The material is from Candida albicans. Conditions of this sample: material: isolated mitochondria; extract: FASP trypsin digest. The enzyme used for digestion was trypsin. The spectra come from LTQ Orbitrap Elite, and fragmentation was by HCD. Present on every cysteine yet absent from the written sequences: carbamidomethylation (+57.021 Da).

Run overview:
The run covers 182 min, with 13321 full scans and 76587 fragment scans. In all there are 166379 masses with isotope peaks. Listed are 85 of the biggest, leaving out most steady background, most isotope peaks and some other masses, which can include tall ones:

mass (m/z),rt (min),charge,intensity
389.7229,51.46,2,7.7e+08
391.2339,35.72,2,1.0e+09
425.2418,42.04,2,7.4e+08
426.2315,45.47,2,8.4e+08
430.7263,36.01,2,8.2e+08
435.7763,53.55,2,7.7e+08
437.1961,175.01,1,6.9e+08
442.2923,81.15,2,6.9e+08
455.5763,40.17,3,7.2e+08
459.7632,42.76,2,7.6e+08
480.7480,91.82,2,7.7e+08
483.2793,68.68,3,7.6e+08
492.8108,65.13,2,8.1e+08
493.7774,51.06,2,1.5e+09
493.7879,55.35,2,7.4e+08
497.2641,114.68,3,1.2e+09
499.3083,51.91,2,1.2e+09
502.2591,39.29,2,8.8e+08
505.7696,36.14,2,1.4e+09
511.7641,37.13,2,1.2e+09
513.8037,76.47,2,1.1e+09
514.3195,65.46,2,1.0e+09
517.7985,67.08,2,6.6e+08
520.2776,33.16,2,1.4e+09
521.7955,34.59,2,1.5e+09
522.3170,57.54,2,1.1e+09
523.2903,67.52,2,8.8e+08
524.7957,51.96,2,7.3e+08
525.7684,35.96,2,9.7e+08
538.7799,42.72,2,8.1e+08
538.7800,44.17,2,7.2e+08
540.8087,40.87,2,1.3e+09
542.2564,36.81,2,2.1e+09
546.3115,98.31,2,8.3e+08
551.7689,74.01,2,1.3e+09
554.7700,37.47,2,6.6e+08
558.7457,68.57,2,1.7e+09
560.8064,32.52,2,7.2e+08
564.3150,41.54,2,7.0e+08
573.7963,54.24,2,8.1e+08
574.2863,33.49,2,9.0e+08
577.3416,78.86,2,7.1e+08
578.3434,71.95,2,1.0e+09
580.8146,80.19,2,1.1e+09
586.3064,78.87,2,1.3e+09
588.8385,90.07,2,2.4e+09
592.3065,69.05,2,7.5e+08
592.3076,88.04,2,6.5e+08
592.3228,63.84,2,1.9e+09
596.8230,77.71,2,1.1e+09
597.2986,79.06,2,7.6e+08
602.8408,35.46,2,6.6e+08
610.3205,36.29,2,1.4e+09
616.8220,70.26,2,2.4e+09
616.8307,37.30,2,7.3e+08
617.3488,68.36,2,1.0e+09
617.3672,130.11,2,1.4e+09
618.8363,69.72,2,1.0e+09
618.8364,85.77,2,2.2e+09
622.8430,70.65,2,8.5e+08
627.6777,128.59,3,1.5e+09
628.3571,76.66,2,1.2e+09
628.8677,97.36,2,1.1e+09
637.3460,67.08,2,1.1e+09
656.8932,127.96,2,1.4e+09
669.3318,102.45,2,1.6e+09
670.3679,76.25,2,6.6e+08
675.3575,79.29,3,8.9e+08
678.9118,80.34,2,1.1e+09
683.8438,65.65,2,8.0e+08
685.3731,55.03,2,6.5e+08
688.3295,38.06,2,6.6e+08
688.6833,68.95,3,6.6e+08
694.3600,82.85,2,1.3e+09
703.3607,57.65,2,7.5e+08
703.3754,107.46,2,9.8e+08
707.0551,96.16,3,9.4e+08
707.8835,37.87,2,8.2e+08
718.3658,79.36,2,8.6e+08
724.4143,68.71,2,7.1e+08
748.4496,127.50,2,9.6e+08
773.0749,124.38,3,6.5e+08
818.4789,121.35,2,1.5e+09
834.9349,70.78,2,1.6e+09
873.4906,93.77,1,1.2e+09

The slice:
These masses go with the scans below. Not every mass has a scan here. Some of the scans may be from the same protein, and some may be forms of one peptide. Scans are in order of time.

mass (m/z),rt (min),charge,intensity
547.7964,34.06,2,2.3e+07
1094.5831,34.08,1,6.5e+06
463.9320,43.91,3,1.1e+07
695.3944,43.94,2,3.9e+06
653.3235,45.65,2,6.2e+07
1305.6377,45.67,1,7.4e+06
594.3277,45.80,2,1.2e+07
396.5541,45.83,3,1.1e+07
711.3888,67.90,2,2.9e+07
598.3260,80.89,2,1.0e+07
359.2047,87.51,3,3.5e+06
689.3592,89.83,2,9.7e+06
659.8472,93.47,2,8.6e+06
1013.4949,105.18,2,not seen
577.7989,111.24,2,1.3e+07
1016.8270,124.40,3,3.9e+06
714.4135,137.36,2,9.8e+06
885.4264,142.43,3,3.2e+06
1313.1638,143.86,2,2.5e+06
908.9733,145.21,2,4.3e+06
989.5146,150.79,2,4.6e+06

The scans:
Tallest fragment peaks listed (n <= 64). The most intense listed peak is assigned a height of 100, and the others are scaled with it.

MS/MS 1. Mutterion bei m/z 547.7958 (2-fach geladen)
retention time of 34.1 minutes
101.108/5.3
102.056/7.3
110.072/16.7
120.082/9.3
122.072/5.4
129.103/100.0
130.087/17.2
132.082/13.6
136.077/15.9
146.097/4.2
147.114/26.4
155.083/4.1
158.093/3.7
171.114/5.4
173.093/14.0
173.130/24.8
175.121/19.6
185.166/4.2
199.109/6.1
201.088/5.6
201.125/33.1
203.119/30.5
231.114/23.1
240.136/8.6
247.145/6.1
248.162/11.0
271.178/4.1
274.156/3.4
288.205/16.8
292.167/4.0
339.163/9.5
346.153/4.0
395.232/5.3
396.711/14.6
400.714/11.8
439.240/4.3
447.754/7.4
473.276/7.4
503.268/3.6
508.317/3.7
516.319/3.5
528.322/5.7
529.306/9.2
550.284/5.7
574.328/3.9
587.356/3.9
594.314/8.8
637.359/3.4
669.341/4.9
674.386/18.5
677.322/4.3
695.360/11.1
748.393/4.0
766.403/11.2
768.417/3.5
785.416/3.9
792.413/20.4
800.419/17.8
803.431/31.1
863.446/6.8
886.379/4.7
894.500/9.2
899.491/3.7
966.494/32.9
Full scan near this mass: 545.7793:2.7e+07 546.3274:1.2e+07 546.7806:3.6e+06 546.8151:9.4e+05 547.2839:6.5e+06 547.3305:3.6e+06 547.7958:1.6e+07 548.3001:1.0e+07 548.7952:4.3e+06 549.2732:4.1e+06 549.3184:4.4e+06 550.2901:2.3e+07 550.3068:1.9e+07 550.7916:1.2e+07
Likeliest peptide: KYESAVEIR
Posterior probability: 90%
Fragment ions: 175.121 = y1, 288.205 = y2, 516.319 = y4, 587.356 = y5, 674.386 = y6, 803.431 = y7, 966.494 = y8, 292.167 = b2, 158.093 = y1-NH3, 271.178 = y2-NH3, 785.416 = y7-H2O, 274.156 = b2-H2O, 101.108 = a1, 102.056 = immonium E, 136.077 = immonium Y

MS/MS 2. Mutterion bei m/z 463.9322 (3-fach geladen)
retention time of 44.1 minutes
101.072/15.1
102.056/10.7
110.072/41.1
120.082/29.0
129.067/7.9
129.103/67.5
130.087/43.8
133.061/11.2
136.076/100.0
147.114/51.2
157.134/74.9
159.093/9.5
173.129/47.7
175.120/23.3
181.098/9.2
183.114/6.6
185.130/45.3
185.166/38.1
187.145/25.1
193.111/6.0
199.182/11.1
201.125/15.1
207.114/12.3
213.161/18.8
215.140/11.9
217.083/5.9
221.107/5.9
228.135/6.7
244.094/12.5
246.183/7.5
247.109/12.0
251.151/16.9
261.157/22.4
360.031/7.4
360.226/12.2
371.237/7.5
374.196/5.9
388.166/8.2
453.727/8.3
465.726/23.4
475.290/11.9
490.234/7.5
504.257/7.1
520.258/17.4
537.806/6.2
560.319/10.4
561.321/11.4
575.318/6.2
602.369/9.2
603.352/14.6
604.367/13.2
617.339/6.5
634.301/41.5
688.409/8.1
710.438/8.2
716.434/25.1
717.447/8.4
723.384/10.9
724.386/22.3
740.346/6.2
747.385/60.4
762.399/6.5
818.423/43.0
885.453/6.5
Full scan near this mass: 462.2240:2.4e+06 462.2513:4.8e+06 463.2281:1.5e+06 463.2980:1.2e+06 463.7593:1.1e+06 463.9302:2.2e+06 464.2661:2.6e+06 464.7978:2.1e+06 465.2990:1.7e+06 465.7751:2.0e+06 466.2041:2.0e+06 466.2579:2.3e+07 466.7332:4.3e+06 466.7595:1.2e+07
Likeliest peptide: TTLHYAVSELKK
Posterior probability: 90%
Fragment ions: 147.114 = y1, 604.367 = y5, 537.806 = y9^2+, 129.103 = y1-H2O, 130.087 = y1-NH3, 102.056 = immonium E, 110.072 = immonium H, 136.076 = immonium Y

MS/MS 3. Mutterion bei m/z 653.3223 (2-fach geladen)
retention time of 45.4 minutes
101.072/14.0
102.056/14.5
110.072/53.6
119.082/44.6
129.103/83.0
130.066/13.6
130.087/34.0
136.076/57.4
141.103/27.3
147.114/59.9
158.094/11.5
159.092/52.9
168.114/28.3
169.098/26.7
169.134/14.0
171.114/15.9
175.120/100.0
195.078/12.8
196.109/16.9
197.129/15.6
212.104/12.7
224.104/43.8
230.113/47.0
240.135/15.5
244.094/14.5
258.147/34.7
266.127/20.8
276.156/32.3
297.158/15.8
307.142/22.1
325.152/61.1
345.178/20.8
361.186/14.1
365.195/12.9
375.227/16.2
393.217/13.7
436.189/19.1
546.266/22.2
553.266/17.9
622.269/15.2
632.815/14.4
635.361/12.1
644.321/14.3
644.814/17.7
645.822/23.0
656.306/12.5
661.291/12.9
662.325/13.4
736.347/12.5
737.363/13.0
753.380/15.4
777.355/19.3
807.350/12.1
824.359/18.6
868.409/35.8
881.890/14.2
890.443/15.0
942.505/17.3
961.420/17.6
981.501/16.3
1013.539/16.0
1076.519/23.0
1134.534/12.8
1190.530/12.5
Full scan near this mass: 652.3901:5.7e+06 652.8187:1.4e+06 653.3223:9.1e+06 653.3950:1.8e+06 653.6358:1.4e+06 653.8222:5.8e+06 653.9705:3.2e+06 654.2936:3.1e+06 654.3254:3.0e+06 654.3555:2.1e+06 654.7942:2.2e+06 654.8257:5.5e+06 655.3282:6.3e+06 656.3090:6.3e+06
Likeliest peptide: TQWIDYHQSK
Posterior probability: 90%
Fragment ions: 147.114 = y1, 662.325 = y5, 777.355 = y6, 890.443 = y7, 1076.519 = y8, 230.113 = b2, 129.103 = y1-H2O, 130.087 = y1-NH3, 345.178 = y3-NH3, 212.104 = b2-H2O, 644.321 = p-H2O^2+, 644.814 = p-NH3^2+, 101.072 = immonium Q, 110.072 = immonium H, 136.076 = immonium Y, 159.092 = immonium W

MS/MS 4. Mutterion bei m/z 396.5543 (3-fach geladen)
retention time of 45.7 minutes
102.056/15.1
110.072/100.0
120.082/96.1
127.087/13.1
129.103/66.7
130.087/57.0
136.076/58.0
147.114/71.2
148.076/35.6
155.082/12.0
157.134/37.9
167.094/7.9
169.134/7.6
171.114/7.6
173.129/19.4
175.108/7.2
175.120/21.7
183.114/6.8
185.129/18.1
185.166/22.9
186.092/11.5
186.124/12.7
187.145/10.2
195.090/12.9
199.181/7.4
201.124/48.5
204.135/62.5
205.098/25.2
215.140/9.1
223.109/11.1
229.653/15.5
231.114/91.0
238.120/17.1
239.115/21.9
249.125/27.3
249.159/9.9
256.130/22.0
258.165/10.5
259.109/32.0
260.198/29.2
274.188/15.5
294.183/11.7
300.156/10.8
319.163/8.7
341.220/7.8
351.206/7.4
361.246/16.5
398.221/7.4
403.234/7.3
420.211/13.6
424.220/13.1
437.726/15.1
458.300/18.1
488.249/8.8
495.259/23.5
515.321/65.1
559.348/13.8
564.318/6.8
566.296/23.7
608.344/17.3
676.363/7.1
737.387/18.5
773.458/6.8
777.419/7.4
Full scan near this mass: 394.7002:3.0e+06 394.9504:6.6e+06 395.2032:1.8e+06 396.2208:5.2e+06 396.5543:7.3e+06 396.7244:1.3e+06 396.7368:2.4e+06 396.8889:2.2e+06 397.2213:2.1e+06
Likeliest peptide: VITHGFITDGK
Posterior probability: 99%
Fragment ions: 147.114 = y1, 204.135 = y2, 319.163 = y3, 420.211 = y4, 737.387 = y7, 437.726 = y8^2+, 488.249 = y9^2+, 129.103 = y1-H2O, 130.087 = y1-NH3, 186.124 = y2-H2O, 185.166 = a2, 110.072 = immonium H, 120.082 = immonium F

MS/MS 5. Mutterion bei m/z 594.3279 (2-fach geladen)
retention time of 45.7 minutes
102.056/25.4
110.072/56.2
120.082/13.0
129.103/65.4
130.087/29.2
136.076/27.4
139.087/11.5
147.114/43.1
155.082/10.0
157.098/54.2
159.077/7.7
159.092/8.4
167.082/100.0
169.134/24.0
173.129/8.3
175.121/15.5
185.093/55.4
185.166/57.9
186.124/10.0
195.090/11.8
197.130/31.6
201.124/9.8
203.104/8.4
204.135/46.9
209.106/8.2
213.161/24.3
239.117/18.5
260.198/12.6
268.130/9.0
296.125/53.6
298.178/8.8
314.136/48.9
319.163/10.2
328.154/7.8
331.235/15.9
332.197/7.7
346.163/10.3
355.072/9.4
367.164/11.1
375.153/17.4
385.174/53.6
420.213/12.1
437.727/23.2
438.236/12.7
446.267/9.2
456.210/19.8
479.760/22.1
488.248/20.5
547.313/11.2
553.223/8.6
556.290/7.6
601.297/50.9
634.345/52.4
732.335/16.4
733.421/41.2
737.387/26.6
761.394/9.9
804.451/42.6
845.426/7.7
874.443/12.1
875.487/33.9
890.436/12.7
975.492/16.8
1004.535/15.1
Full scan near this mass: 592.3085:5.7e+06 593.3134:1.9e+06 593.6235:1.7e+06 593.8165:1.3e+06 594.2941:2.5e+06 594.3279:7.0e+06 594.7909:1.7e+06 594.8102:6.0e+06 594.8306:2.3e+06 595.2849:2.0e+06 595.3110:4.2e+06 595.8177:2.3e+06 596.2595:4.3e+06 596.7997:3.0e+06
Same neutral mass as scan 4, in a different charge state and at about the same time. Shared peaks include scan 4's y1, y2, y3, y4, y7, y8^2+ and y9^2+.
Likeliest peptide: VITHGFITDGK
Posterior probability: 99%
Fragment ions: 147.114 = y1, 204.135 = y2, 319.163 = y3, 420.213 = y4, 737.387 = y7, 874.443 = y8, 437.727 = y8^2+, 975.492 = y9, 488.248 = y9^2+, 213.161 = b2, 129.103 = y1-H2O, 130.087 = y1-NH3, 186.124 = y2-H2O, 185.166 = a2, 110.072 = immonium H, 120.082 = immonium F

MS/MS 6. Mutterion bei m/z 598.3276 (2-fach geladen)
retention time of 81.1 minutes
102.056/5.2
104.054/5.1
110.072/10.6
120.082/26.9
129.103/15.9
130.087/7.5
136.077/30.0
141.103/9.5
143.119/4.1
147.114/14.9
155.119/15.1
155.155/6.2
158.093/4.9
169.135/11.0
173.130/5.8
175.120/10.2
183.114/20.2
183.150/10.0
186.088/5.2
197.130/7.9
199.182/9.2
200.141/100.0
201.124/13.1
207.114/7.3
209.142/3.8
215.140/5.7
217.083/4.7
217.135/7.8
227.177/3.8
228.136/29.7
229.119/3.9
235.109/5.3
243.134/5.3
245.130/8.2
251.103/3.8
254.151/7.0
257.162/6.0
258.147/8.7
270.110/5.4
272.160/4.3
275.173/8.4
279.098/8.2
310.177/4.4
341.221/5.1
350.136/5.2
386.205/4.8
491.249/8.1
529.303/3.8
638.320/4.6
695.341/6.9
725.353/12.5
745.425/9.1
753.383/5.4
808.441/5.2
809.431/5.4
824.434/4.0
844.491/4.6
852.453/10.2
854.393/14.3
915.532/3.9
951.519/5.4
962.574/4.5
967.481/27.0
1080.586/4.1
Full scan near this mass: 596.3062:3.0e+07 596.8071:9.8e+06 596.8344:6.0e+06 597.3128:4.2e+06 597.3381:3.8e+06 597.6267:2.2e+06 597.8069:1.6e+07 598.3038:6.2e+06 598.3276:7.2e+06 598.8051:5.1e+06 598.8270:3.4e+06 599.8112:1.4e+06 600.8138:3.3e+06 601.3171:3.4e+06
Likeliest peptide: FPVVSENLYK
Posterior probability: 99%
Fragment ions: 147.114 = y1, 310.177 = y2, 753.383 = y6, 852.453 = y7, 951.519 = y8, 245.130 = b2, 129.103 = y1-H2O, 130.087 = y1-NH3, 217.135 = a2, 102.056 = immonium E, 120.082 = immonium F, 136.077 = immonium Y

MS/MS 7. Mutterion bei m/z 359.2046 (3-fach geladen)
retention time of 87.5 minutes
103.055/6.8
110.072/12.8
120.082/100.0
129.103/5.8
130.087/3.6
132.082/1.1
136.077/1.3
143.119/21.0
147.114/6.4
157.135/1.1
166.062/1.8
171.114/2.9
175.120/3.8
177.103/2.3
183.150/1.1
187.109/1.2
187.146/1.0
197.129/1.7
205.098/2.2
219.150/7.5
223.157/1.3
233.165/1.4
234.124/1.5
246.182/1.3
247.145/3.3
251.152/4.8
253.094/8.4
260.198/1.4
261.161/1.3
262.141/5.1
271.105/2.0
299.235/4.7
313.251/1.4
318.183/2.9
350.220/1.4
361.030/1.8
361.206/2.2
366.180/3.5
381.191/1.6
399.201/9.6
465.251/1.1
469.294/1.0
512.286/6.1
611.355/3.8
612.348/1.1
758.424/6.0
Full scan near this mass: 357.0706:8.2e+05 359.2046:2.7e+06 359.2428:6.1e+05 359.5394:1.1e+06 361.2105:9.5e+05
Likeliest peptide: FGIFVLHDK
Posterior probability: 99%
Fragment ions: 147.114 = y1, 262.141 = y2, 399.201 = y3, 512.286 = y4, 611.355 = y5, 758.424 = y6, 205.098 = b2, 318.183 = b3, 465.251 = b4, 129.103 = y1-H2O, 130.087 = y1-NH3, 381.191 = y3-H2O, 177.103 = a2, 143.119 = int. GI-CO, 171.114 = int. GI, 219.150 = int. FV-CO, 223.157 = int. LH-CO, 233.165 = int. IF-CO, 247.145 = int. FV, 251.152 = int. LH, 253.094 = int. HD, 261.161 = int. IF, 350.220 = int. VLH, 366.180 = int. LHD, 110.072 = immonium H, 120.082 = immonium F

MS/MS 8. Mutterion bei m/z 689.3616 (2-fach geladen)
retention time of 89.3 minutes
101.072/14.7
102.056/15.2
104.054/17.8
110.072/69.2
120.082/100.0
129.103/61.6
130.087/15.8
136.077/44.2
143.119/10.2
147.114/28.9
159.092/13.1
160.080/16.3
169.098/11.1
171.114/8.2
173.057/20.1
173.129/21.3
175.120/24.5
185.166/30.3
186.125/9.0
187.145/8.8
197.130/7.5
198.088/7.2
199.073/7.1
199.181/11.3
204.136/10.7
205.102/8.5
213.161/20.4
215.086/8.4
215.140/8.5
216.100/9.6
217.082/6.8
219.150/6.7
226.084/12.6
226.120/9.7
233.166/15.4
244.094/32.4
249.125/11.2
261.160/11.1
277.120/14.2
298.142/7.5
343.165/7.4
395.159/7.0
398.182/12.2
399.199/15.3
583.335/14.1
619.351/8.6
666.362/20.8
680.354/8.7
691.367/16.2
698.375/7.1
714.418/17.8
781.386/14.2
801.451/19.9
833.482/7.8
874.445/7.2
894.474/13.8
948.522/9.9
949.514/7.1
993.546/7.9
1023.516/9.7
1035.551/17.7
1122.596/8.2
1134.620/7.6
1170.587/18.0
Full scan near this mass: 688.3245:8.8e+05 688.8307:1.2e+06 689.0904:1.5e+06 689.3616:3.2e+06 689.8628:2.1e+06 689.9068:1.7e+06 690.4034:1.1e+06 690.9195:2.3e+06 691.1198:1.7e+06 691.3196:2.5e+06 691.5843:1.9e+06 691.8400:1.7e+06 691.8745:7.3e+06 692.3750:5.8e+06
Likeliest peptide: QDVSFSPEVLTR
Posterior probability: 90%
Fragment ions: 175.120 = y1, 714.418 = y6, 801.451 = y7, 948.522 = y8, 1035.551 = y9, 1134.620 = y10, 244.094 = b2, 343.165 = b3, 226.084 = b2-H2O, 101.072 = a1, 216.100 = a2, 680.354 = p-H2O^2+, 102.056 = immonium E, 120.082 = immonium F

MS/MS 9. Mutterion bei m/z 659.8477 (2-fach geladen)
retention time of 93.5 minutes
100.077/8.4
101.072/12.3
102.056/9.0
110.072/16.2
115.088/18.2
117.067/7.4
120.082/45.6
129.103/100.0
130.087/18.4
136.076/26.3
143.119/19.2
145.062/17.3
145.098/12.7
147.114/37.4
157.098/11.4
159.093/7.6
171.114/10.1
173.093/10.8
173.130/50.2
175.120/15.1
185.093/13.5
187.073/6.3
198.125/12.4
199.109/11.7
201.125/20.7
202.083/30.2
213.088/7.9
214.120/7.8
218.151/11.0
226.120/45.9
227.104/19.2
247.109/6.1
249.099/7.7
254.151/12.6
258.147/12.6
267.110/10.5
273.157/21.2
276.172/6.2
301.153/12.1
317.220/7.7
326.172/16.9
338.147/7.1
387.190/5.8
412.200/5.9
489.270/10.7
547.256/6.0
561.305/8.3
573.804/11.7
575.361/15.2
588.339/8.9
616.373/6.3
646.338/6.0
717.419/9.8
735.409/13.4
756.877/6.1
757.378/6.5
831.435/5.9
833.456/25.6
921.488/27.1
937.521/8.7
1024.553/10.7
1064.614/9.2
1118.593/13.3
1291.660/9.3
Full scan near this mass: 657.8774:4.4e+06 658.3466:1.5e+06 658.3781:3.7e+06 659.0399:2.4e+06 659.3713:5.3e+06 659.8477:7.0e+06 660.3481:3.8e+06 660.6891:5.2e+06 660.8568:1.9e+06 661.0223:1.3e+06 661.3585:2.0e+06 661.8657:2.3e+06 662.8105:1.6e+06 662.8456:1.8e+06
Likeliest peptide: ATPQWFVNVEK
Posterior probability: 99%
Fragment ions: 147.114 = y1, 489.270 = y4, 588.339 = y5, 735.409 = y6, 921.488 = y7, 573.804 = y9^2+, 173.093 = b2, 129.103 = y1-H2O, 130.087 = y1-NH3, 258.147 = y2-H2O, 145.098 = a2, 412.200 = int. PQW, 101.072 = immonium Q, 102.056 = immonium E, 120.082 = immonium F, 159.093 = immonium W

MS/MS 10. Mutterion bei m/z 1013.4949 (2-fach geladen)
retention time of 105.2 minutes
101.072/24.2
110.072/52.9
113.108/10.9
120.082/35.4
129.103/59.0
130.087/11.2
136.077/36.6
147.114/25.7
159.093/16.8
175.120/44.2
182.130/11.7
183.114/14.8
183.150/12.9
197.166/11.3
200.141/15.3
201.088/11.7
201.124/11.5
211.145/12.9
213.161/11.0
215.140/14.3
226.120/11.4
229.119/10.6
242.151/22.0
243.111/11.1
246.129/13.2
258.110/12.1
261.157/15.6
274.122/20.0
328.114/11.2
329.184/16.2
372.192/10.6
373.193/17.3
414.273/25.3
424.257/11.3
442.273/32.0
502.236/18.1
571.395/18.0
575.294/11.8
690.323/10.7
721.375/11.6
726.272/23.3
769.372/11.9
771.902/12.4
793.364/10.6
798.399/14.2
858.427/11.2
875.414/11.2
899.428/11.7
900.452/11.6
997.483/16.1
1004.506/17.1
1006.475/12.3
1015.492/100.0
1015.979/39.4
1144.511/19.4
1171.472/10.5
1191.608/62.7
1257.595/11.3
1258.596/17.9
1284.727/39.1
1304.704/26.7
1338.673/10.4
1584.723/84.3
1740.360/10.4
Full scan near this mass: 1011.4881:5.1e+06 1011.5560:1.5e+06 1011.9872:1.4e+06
Likeliest peptide: KAELPDDIMNTGNYFAAR
Posterior probability: 90%
Fragment ions: 175.120 = y1, 798.399 = y7, 899.428 = y8, 1144.511 = y10, 1257.595 = y11, 1584.723 = y14, 200.141 = b2, 329.184 = b3, 442.273 = b4, 769.372 = b7, 182.130 = b2-H2O, 183.114 = b2-NH3, 424.257 = b4-H2O, 414.273 = a4, 1004.506 = p-H2O^2+, 328.114 = int. PDD, 120.082 = immonium F, 136.077 = immonium Y

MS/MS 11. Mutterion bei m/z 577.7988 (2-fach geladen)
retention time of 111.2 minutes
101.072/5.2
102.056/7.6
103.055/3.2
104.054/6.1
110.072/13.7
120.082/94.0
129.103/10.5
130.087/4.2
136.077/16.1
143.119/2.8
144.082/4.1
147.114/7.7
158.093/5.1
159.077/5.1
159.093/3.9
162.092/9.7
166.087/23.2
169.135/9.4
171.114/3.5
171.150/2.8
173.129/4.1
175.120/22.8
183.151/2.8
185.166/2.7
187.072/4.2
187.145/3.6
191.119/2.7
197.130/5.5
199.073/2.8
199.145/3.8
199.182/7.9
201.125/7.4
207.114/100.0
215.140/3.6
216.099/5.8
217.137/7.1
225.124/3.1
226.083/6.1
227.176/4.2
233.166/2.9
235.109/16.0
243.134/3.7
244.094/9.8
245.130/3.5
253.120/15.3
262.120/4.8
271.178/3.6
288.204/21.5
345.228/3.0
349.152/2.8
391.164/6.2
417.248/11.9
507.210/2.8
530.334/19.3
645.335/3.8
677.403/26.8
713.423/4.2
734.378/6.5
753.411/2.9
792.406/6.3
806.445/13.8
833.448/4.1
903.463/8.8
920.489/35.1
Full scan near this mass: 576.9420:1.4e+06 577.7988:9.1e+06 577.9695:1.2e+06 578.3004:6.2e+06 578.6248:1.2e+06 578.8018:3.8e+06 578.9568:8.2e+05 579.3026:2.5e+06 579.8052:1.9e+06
Likeliest peptide: SFNEFLELR
Posterior probability: 99%
Fragment ions: 175.120 = y1, 288.204 = y2, 417.248 = y3, 530.334 = y4, 677.403 = y5, 806.445 = y6, 920.489 = y7, 235.109 = b2, 349.152 = b3, 158.093 = y1-NH3, 271.178 = y2-NH3, 903.463 = y7-NH3, 207.114 = a2, 215.140 = int. LE-CO, 216.099 = int. NE-CO, 225.124 = int. LE-H2O, 226.083 = int. NE-H2O, 243.134 = int. LE, 244.094 = int. NE, 262.120 = int. FN, 391.164 = int. FNE, 102.056 = immonium E, 120.082 = immonium F

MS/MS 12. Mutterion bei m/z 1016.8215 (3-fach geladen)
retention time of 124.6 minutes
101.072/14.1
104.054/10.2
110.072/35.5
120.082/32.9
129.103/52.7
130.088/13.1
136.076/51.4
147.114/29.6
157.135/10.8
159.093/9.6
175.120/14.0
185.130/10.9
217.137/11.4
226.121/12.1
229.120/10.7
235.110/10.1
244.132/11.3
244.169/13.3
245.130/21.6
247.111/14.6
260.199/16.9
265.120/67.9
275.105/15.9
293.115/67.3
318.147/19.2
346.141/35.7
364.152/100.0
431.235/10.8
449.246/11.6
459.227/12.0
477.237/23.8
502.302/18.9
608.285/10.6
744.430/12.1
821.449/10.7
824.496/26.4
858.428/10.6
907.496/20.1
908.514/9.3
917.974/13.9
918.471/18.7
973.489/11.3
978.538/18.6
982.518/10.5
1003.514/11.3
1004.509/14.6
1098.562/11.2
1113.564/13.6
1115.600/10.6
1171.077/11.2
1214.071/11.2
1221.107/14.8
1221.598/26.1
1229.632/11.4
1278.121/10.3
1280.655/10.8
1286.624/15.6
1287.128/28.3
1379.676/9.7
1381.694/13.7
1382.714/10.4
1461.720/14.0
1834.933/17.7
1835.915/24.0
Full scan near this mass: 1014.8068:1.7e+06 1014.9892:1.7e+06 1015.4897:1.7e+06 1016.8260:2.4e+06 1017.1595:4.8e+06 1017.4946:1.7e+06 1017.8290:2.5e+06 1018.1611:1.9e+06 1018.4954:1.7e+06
Likeliest peptide: EYAIMTDFDKPYITMNHAYEINQLK
Posterior probability: 99%
Fragment ions: 147.114 = y1, 260.199 = y2, 502.302 = y4, 744.430 = y6, 907.496 = y7, 978.538 = y8, 1115.600 = y9, 1229.632 = y10, 1461.720 = y12, 1834.933 = y15, 917.974 = y15^2+, 1221.107 = y20^2+, 1286.624 = y21^2+, 293.115 = b2, 364.152 = b3, 477.237 = b4, 608.285 = b5, 129.103 = y1-H2O, 130.088 = y1-NH3, 1098.562 = y9-NH3, 973.489 = y16-NH3^2+, 1278.121 = y21-NH3^2+, 275.105 = b2-H2O, 346.141 = b3-H2O, 459.227 = b4-H2O, 265.120 = a2, 449.246 = a4, 157.135 = int. AI-CO, 185.130 = int. AI, 235.110 = int. YA, 244.132 = int. DK, 101.072 = immonium Q, 104.054 = immonium M, 110.072 = immonium H, 120.082 = immonium F, 136.076 = immonium Y, 918.471 = y15^2+ M+1, 1221.598 = y20^2+ M+1, 1287.128 = y21^2+ M+1

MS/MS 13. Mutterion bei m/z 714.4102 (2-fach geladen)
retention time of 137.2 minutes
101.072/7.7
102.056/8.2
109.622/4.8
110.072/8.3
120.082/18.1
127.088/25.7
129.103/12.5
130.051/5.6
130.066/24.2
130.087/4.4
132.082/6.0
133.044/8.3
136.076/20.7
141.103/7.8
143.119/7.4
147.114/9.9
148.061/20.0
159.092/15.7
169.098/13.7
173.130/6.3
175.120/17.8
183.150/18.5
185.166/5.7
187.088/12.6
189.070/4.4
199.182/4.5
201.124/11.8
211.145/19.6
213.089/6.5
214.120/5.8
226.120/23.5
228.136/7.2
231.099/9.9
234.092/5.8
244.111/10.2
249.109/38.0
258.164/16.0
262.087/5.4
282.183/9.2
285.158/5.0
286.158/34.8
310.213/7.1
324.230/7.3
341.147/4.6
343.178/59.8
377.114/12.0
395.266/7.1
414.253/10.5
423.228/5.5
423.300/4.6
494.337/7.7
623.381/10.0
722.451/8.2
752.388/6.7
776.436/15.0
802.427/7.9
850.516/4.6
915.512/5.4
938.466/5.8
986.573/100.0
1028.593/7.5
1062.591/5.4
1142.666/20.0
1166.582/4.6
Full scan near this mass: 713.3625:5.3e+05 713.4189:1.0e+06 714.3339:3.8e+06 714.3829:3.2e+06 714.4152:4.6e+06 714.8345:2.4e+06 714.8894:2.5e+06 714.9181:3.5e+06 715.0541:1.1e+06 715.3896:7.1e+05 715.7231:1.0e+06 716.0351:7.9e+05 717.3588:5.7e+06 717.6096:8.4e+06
Likeliest peptide: VWGVPLPIVYER
Posterior probability: 90%
Fragment ions: 175.120 = y1, 776.436 = y6, 986.573 = y8, 1142.666 = y10, 286.158 = b2, 343.178 = b3, 258.164 = a2, 310.213 = int. VPL, 324.230 = int. LPI, 423.300 = int. LPIV, 102.056 = immonium E, 136.076 = immonium Y, 159.092 = immonium W
Looks chimeric with: APLLVEVQETVTE, 2+, precursor 714.39. Ions: 148.061 = y1, 169.098 = b2, 249.109 = y2, 282.183 = b3, 395.266 = b4, 494.337 = b5, 623.381 = b6, 722.451 = b7

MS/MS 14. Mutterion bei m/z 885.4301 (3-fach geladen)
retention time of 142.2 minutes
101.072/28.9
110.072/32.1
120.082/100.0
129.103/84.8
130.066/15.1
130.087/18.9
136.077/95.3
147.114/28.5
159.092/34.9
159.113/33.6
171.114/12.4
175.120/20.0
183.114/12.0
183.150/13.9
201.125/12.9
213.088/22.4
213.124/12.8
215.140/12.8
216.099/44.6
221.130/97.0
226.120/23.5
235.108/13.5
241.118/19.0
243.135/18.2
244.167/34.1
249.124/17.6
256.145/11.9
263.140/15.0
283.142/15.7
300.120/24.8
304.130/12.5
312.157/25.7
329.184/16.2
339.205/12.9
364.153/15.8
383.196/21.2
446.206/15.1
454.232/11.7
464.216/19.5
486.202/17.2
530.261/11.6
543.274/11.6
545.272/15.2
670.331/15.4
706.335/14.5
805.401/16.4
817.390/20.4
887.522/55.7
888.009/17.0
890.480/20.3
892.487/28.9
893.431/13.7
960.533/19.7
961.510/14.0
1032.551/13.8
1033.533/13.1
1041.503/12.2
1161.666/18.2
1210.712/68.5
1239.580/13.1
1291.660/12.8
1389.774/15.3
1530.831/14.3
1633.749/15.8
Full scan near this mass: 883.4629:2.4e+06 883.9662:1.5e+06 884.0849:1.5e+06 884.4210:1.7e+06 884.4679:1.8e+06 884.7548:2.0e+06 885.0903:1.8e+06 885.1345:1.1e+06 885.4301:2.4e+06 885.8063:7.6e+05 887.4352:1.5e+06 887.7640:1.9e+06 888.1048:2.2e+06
Likeliest peptide: SVPDSWIAYPWESTDIVYHQMK picked at isotope +2
Posterior probability: 85%
Fragment ions: 147.114 = y1, 543.274 = y4, 706.335 = y5, 805.401 = y6, 1033.533 = y8, 1633.749 = y13, 817.390 = y13^2+, 129.103 = y1-H2O, 130.087 = y1-NH3, 159.113 = a2, 300.120 = int. PDS, 312.157 = int. VPD, 486.202 = int. PDSW, 101.072 = immonium Q, 110.072 = immonium H, 136.077 = immonium Y, 159.092 = immonium W

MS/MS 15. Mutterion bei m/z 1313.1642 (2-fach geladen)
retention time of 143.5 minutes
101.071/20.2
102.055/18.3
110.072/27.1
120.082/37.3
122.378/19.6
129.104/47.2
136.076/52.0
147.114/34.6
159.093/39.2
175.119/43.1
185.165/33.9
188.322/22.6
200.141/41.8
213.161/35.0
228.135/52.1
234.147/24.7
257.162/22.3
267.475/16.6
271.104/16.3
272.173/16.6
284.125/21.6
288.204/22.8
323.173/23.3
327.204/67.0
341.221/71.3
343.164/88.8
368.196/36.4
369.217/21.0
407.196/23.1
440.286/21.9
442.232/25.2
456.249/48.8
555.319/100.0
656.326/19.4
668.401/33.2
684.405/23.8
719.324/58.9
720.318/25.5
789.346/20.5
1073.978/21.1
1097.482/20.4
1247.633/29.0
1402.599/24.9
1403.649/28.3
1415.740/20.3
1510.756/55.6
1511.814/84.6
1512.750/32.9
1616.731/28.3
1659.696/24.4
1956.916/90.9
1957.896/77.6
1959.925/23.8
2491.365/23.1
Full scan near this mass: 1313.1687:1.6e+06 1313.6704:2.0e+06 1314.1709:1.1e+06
Likeliest peptide: IVNIDIPGSVLTGTFYTNPASDDSK picked at isotope +1
Posterior probability: 90%
Fragment ions: 147.114 = y1, 234.147 = y2, 719.324 = y7, 1097.482 = y10, 1402.599 = y13, 1616.731 = y15, 1956.916 = y19, 213.161 = b2, 327.204 = b3, 440.286 = b4, 555.319 = b5, 668.401 = b6, 129.104 = y1-H2O, 185.165 = a2, 343.164 = int. NID, 407.196 = int. TGTF, 442.232 = int. VNID, 456.249 = int. NIDI, 120.082 = immonium F, 136.076 = immonium Y

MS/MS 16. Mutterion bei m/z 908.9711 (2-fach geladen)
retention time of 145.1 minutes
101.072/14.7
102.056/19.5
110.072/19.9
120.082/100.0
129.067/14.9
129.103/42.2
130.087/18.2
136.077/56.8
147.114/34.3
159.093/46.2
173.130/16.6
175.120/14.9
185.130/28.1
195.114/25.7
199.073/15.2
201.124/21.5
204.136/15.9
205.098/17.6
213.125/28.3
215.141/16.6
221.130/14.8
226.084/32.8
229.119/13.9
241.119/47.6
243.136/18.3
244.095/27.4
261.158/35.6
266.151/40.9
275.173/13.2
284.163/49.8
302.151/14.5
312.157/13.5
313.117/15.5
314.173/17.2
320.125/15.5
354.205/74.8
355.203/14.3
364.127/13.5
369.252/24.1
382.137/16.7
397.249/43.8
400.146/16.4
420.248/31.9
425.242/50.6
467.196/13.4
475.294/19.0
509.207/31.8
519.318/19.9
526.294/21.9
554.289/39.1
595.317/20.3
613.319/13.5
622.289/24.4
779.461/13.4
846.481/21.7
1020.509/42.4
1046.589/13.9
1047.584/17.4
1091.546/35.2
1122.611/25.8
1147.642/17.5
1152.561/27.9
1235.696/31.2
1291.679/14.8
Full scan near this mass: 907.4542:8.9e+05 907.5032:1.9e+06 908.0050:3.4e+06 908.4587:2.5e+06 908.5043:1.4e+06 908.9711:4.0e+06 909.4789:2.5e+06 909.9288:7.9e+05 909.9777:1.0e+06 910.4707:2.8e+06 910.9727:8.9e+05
Likeliest peptide: ENSSYLDDLFLVSSVK picked at isotope +1
Posterior probability: 90%
Fragment ions: 147.114 = y1, 420.248 = y4, 519.318 = y5, 1122.611 = y10, 1235.696 = y11, 244.095 = b2, 129.103 = y1-H2O, 130.087 = y1-NH3, 226.084 = b2-H2O, 313.117 = b3-H2O, 400.146 = b4-H2O, 102.056 = a1, 120.082 = immonium F, 136.077 = immonium Y

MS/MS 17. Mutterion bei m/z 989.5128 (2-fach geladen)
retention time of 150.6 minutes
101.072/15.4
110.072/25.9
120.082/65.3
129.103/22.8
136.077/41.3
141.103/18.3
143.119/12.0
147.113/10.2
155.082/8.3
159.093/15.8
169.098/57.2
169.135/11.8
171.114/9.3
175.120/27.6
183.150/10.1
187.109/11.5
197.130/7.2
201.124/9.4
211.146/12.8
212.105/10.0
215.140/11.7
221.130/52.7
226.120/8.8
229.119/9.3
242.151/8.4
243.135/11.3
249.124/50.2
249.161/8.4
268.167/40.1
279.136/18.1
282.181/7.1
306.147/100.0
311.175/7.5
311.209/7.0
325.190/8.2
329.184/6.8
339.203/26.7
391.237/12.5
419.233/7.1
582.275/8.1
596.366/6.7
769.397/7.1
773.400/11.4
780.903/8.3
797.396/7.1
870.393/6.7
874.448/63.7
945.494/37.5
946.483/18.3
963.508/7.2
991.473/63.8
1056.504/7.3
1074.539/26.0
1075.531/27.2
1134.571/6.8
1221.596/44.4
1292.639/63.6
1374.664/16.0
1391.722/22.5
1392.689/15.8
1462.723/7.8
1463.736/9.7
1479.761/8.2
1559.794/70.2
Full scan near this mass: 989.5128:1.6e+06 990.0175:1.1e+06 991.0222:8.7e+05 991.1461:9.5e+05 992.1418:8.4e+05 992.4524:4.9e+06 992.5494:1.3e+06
Likeliest peptide: TFGLPAVAFEAPGEMLATR
Posterior probability: 99%
Fragment ions: 175.120 = y1, 874.448 = y8, 945.494 = y9, 1074.539 = y10, 1221.596 = y11, 1292.639 = y12, 1391.722 = y13, 1462.723 = y14, 1559.794 = y15, 249.124 = b2, 306.147 = b3, 419.233 = b4, 1056.504 = y10-H2O, 1374.664 = y13-NH3, 221.130 = a2, 391.237 = a4, 141.103 = int. PA-CO, 143.119 = int. GL-CO, 155.082 = int. PG, 169.098 = int. PA, 171.114 = int. GL, 183.150 = int. LP-CO, 211.146 = int. LP, 226.120 = int. APG, 242.151 = int. AVA, 268.167 = int. GLP, 282.181 = int. LPA, 339.203 = int. GLPA, 120.082 = immonium F, 1463.736 = y14 M+1

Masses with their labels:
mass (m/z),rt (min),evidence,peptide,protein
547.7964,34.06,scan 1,KYESAVEIR,isoleucine--tRNA ligase (A0A1D8PSG5)
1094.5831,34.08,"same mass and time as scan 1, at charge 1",KYESAVEIR,isoleucine--tRNA ligase (A0A1D8PSG5)
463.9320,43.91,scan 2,TTLHYAVSELKK,HPT1
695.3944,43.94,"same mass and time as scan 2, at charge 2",TTLHYAVSELKK,HPT1
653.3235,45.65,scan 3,TQWIDYHQSK,HPT1
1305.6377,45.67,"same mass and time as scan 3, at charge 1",TQWIDYHQSK,HPT1
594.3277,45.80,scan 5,VITHGFITDGK,isoleucine--tRNA ligase (A0A1D8PSG5)
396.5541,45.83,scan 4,VITHGFITDGK,isoleucine--tRNA ligase (A0A1D8PSG5)
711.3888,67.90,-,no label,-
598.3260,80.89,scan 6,FPVVSENLYK,isoleucine--tRNA ligase (A0A1D8PSG5)
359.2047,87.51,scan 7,FGIFVLHDK,HPT1
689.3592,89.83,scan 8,QDVSFSPEVLTR,isoleucine--tRNA ligase (A0A1D8PSG5)
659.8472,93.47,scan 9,ATPQWFVNVEK,isoleucine--tRNA ligase (A0A1D8PSG5)
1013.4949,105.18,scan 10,KAELPDDIMNTGNYFAAR,HPT1
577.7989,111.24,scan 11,SFNEFLELR,isoleucine--tRNA ligase (A0A1D8PSG5)
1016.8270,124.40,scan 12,EYAIMTDFDKPYITMNHAYEINQLK,isoleucine--tRNA ligase (A0A1D8PSG5)
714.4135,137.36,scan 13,VWGVPLPIVYER,isoleucine--tRNA ligase (A0A1D8PSG5)
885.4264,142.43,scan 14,SVPDSWIAYPWESTDIVYHQMK picked at isotope +2,HPT1
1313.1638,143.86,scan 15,IVNIDIPGSVLTGTFYTNPASDDSK picked at isotope +1,isoleucine--tRNA ligase (A0A1D8PSG5)
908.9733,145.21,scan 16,ENSSYLDDLFLVSSVK picked at isotope +1,isoleucine--tRNA ligase (A0A1D8PSG5)
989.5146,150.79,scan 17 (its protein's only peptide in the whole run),TFGLPAVAFEAPGEMLATR,ATG15 (rests on one peptide)

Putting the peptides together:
- Scans 1, 4, 5, 6, 8, 9, 11, 12, 13, 15 and 16: 10 peptides of isoleucine--tRNA ligase (CAALFM_CR03400WA, A0A1D8PSG5). These scans cover residues 131-139, 159-183, 231-240, 309-333, 444-454, 494-505, 628-638, 683-694, 855-863 and 903-918 of its 973 residues.
- Scans 2, 3, 7, 10 and 14: 5 peptides of Hypoxanthine phosphoribosyltransferase (HPT1, A0A1D8PGN7). These scans cover residues 88-97, 116-127, 145-153 and 158-197 of its 213 residues.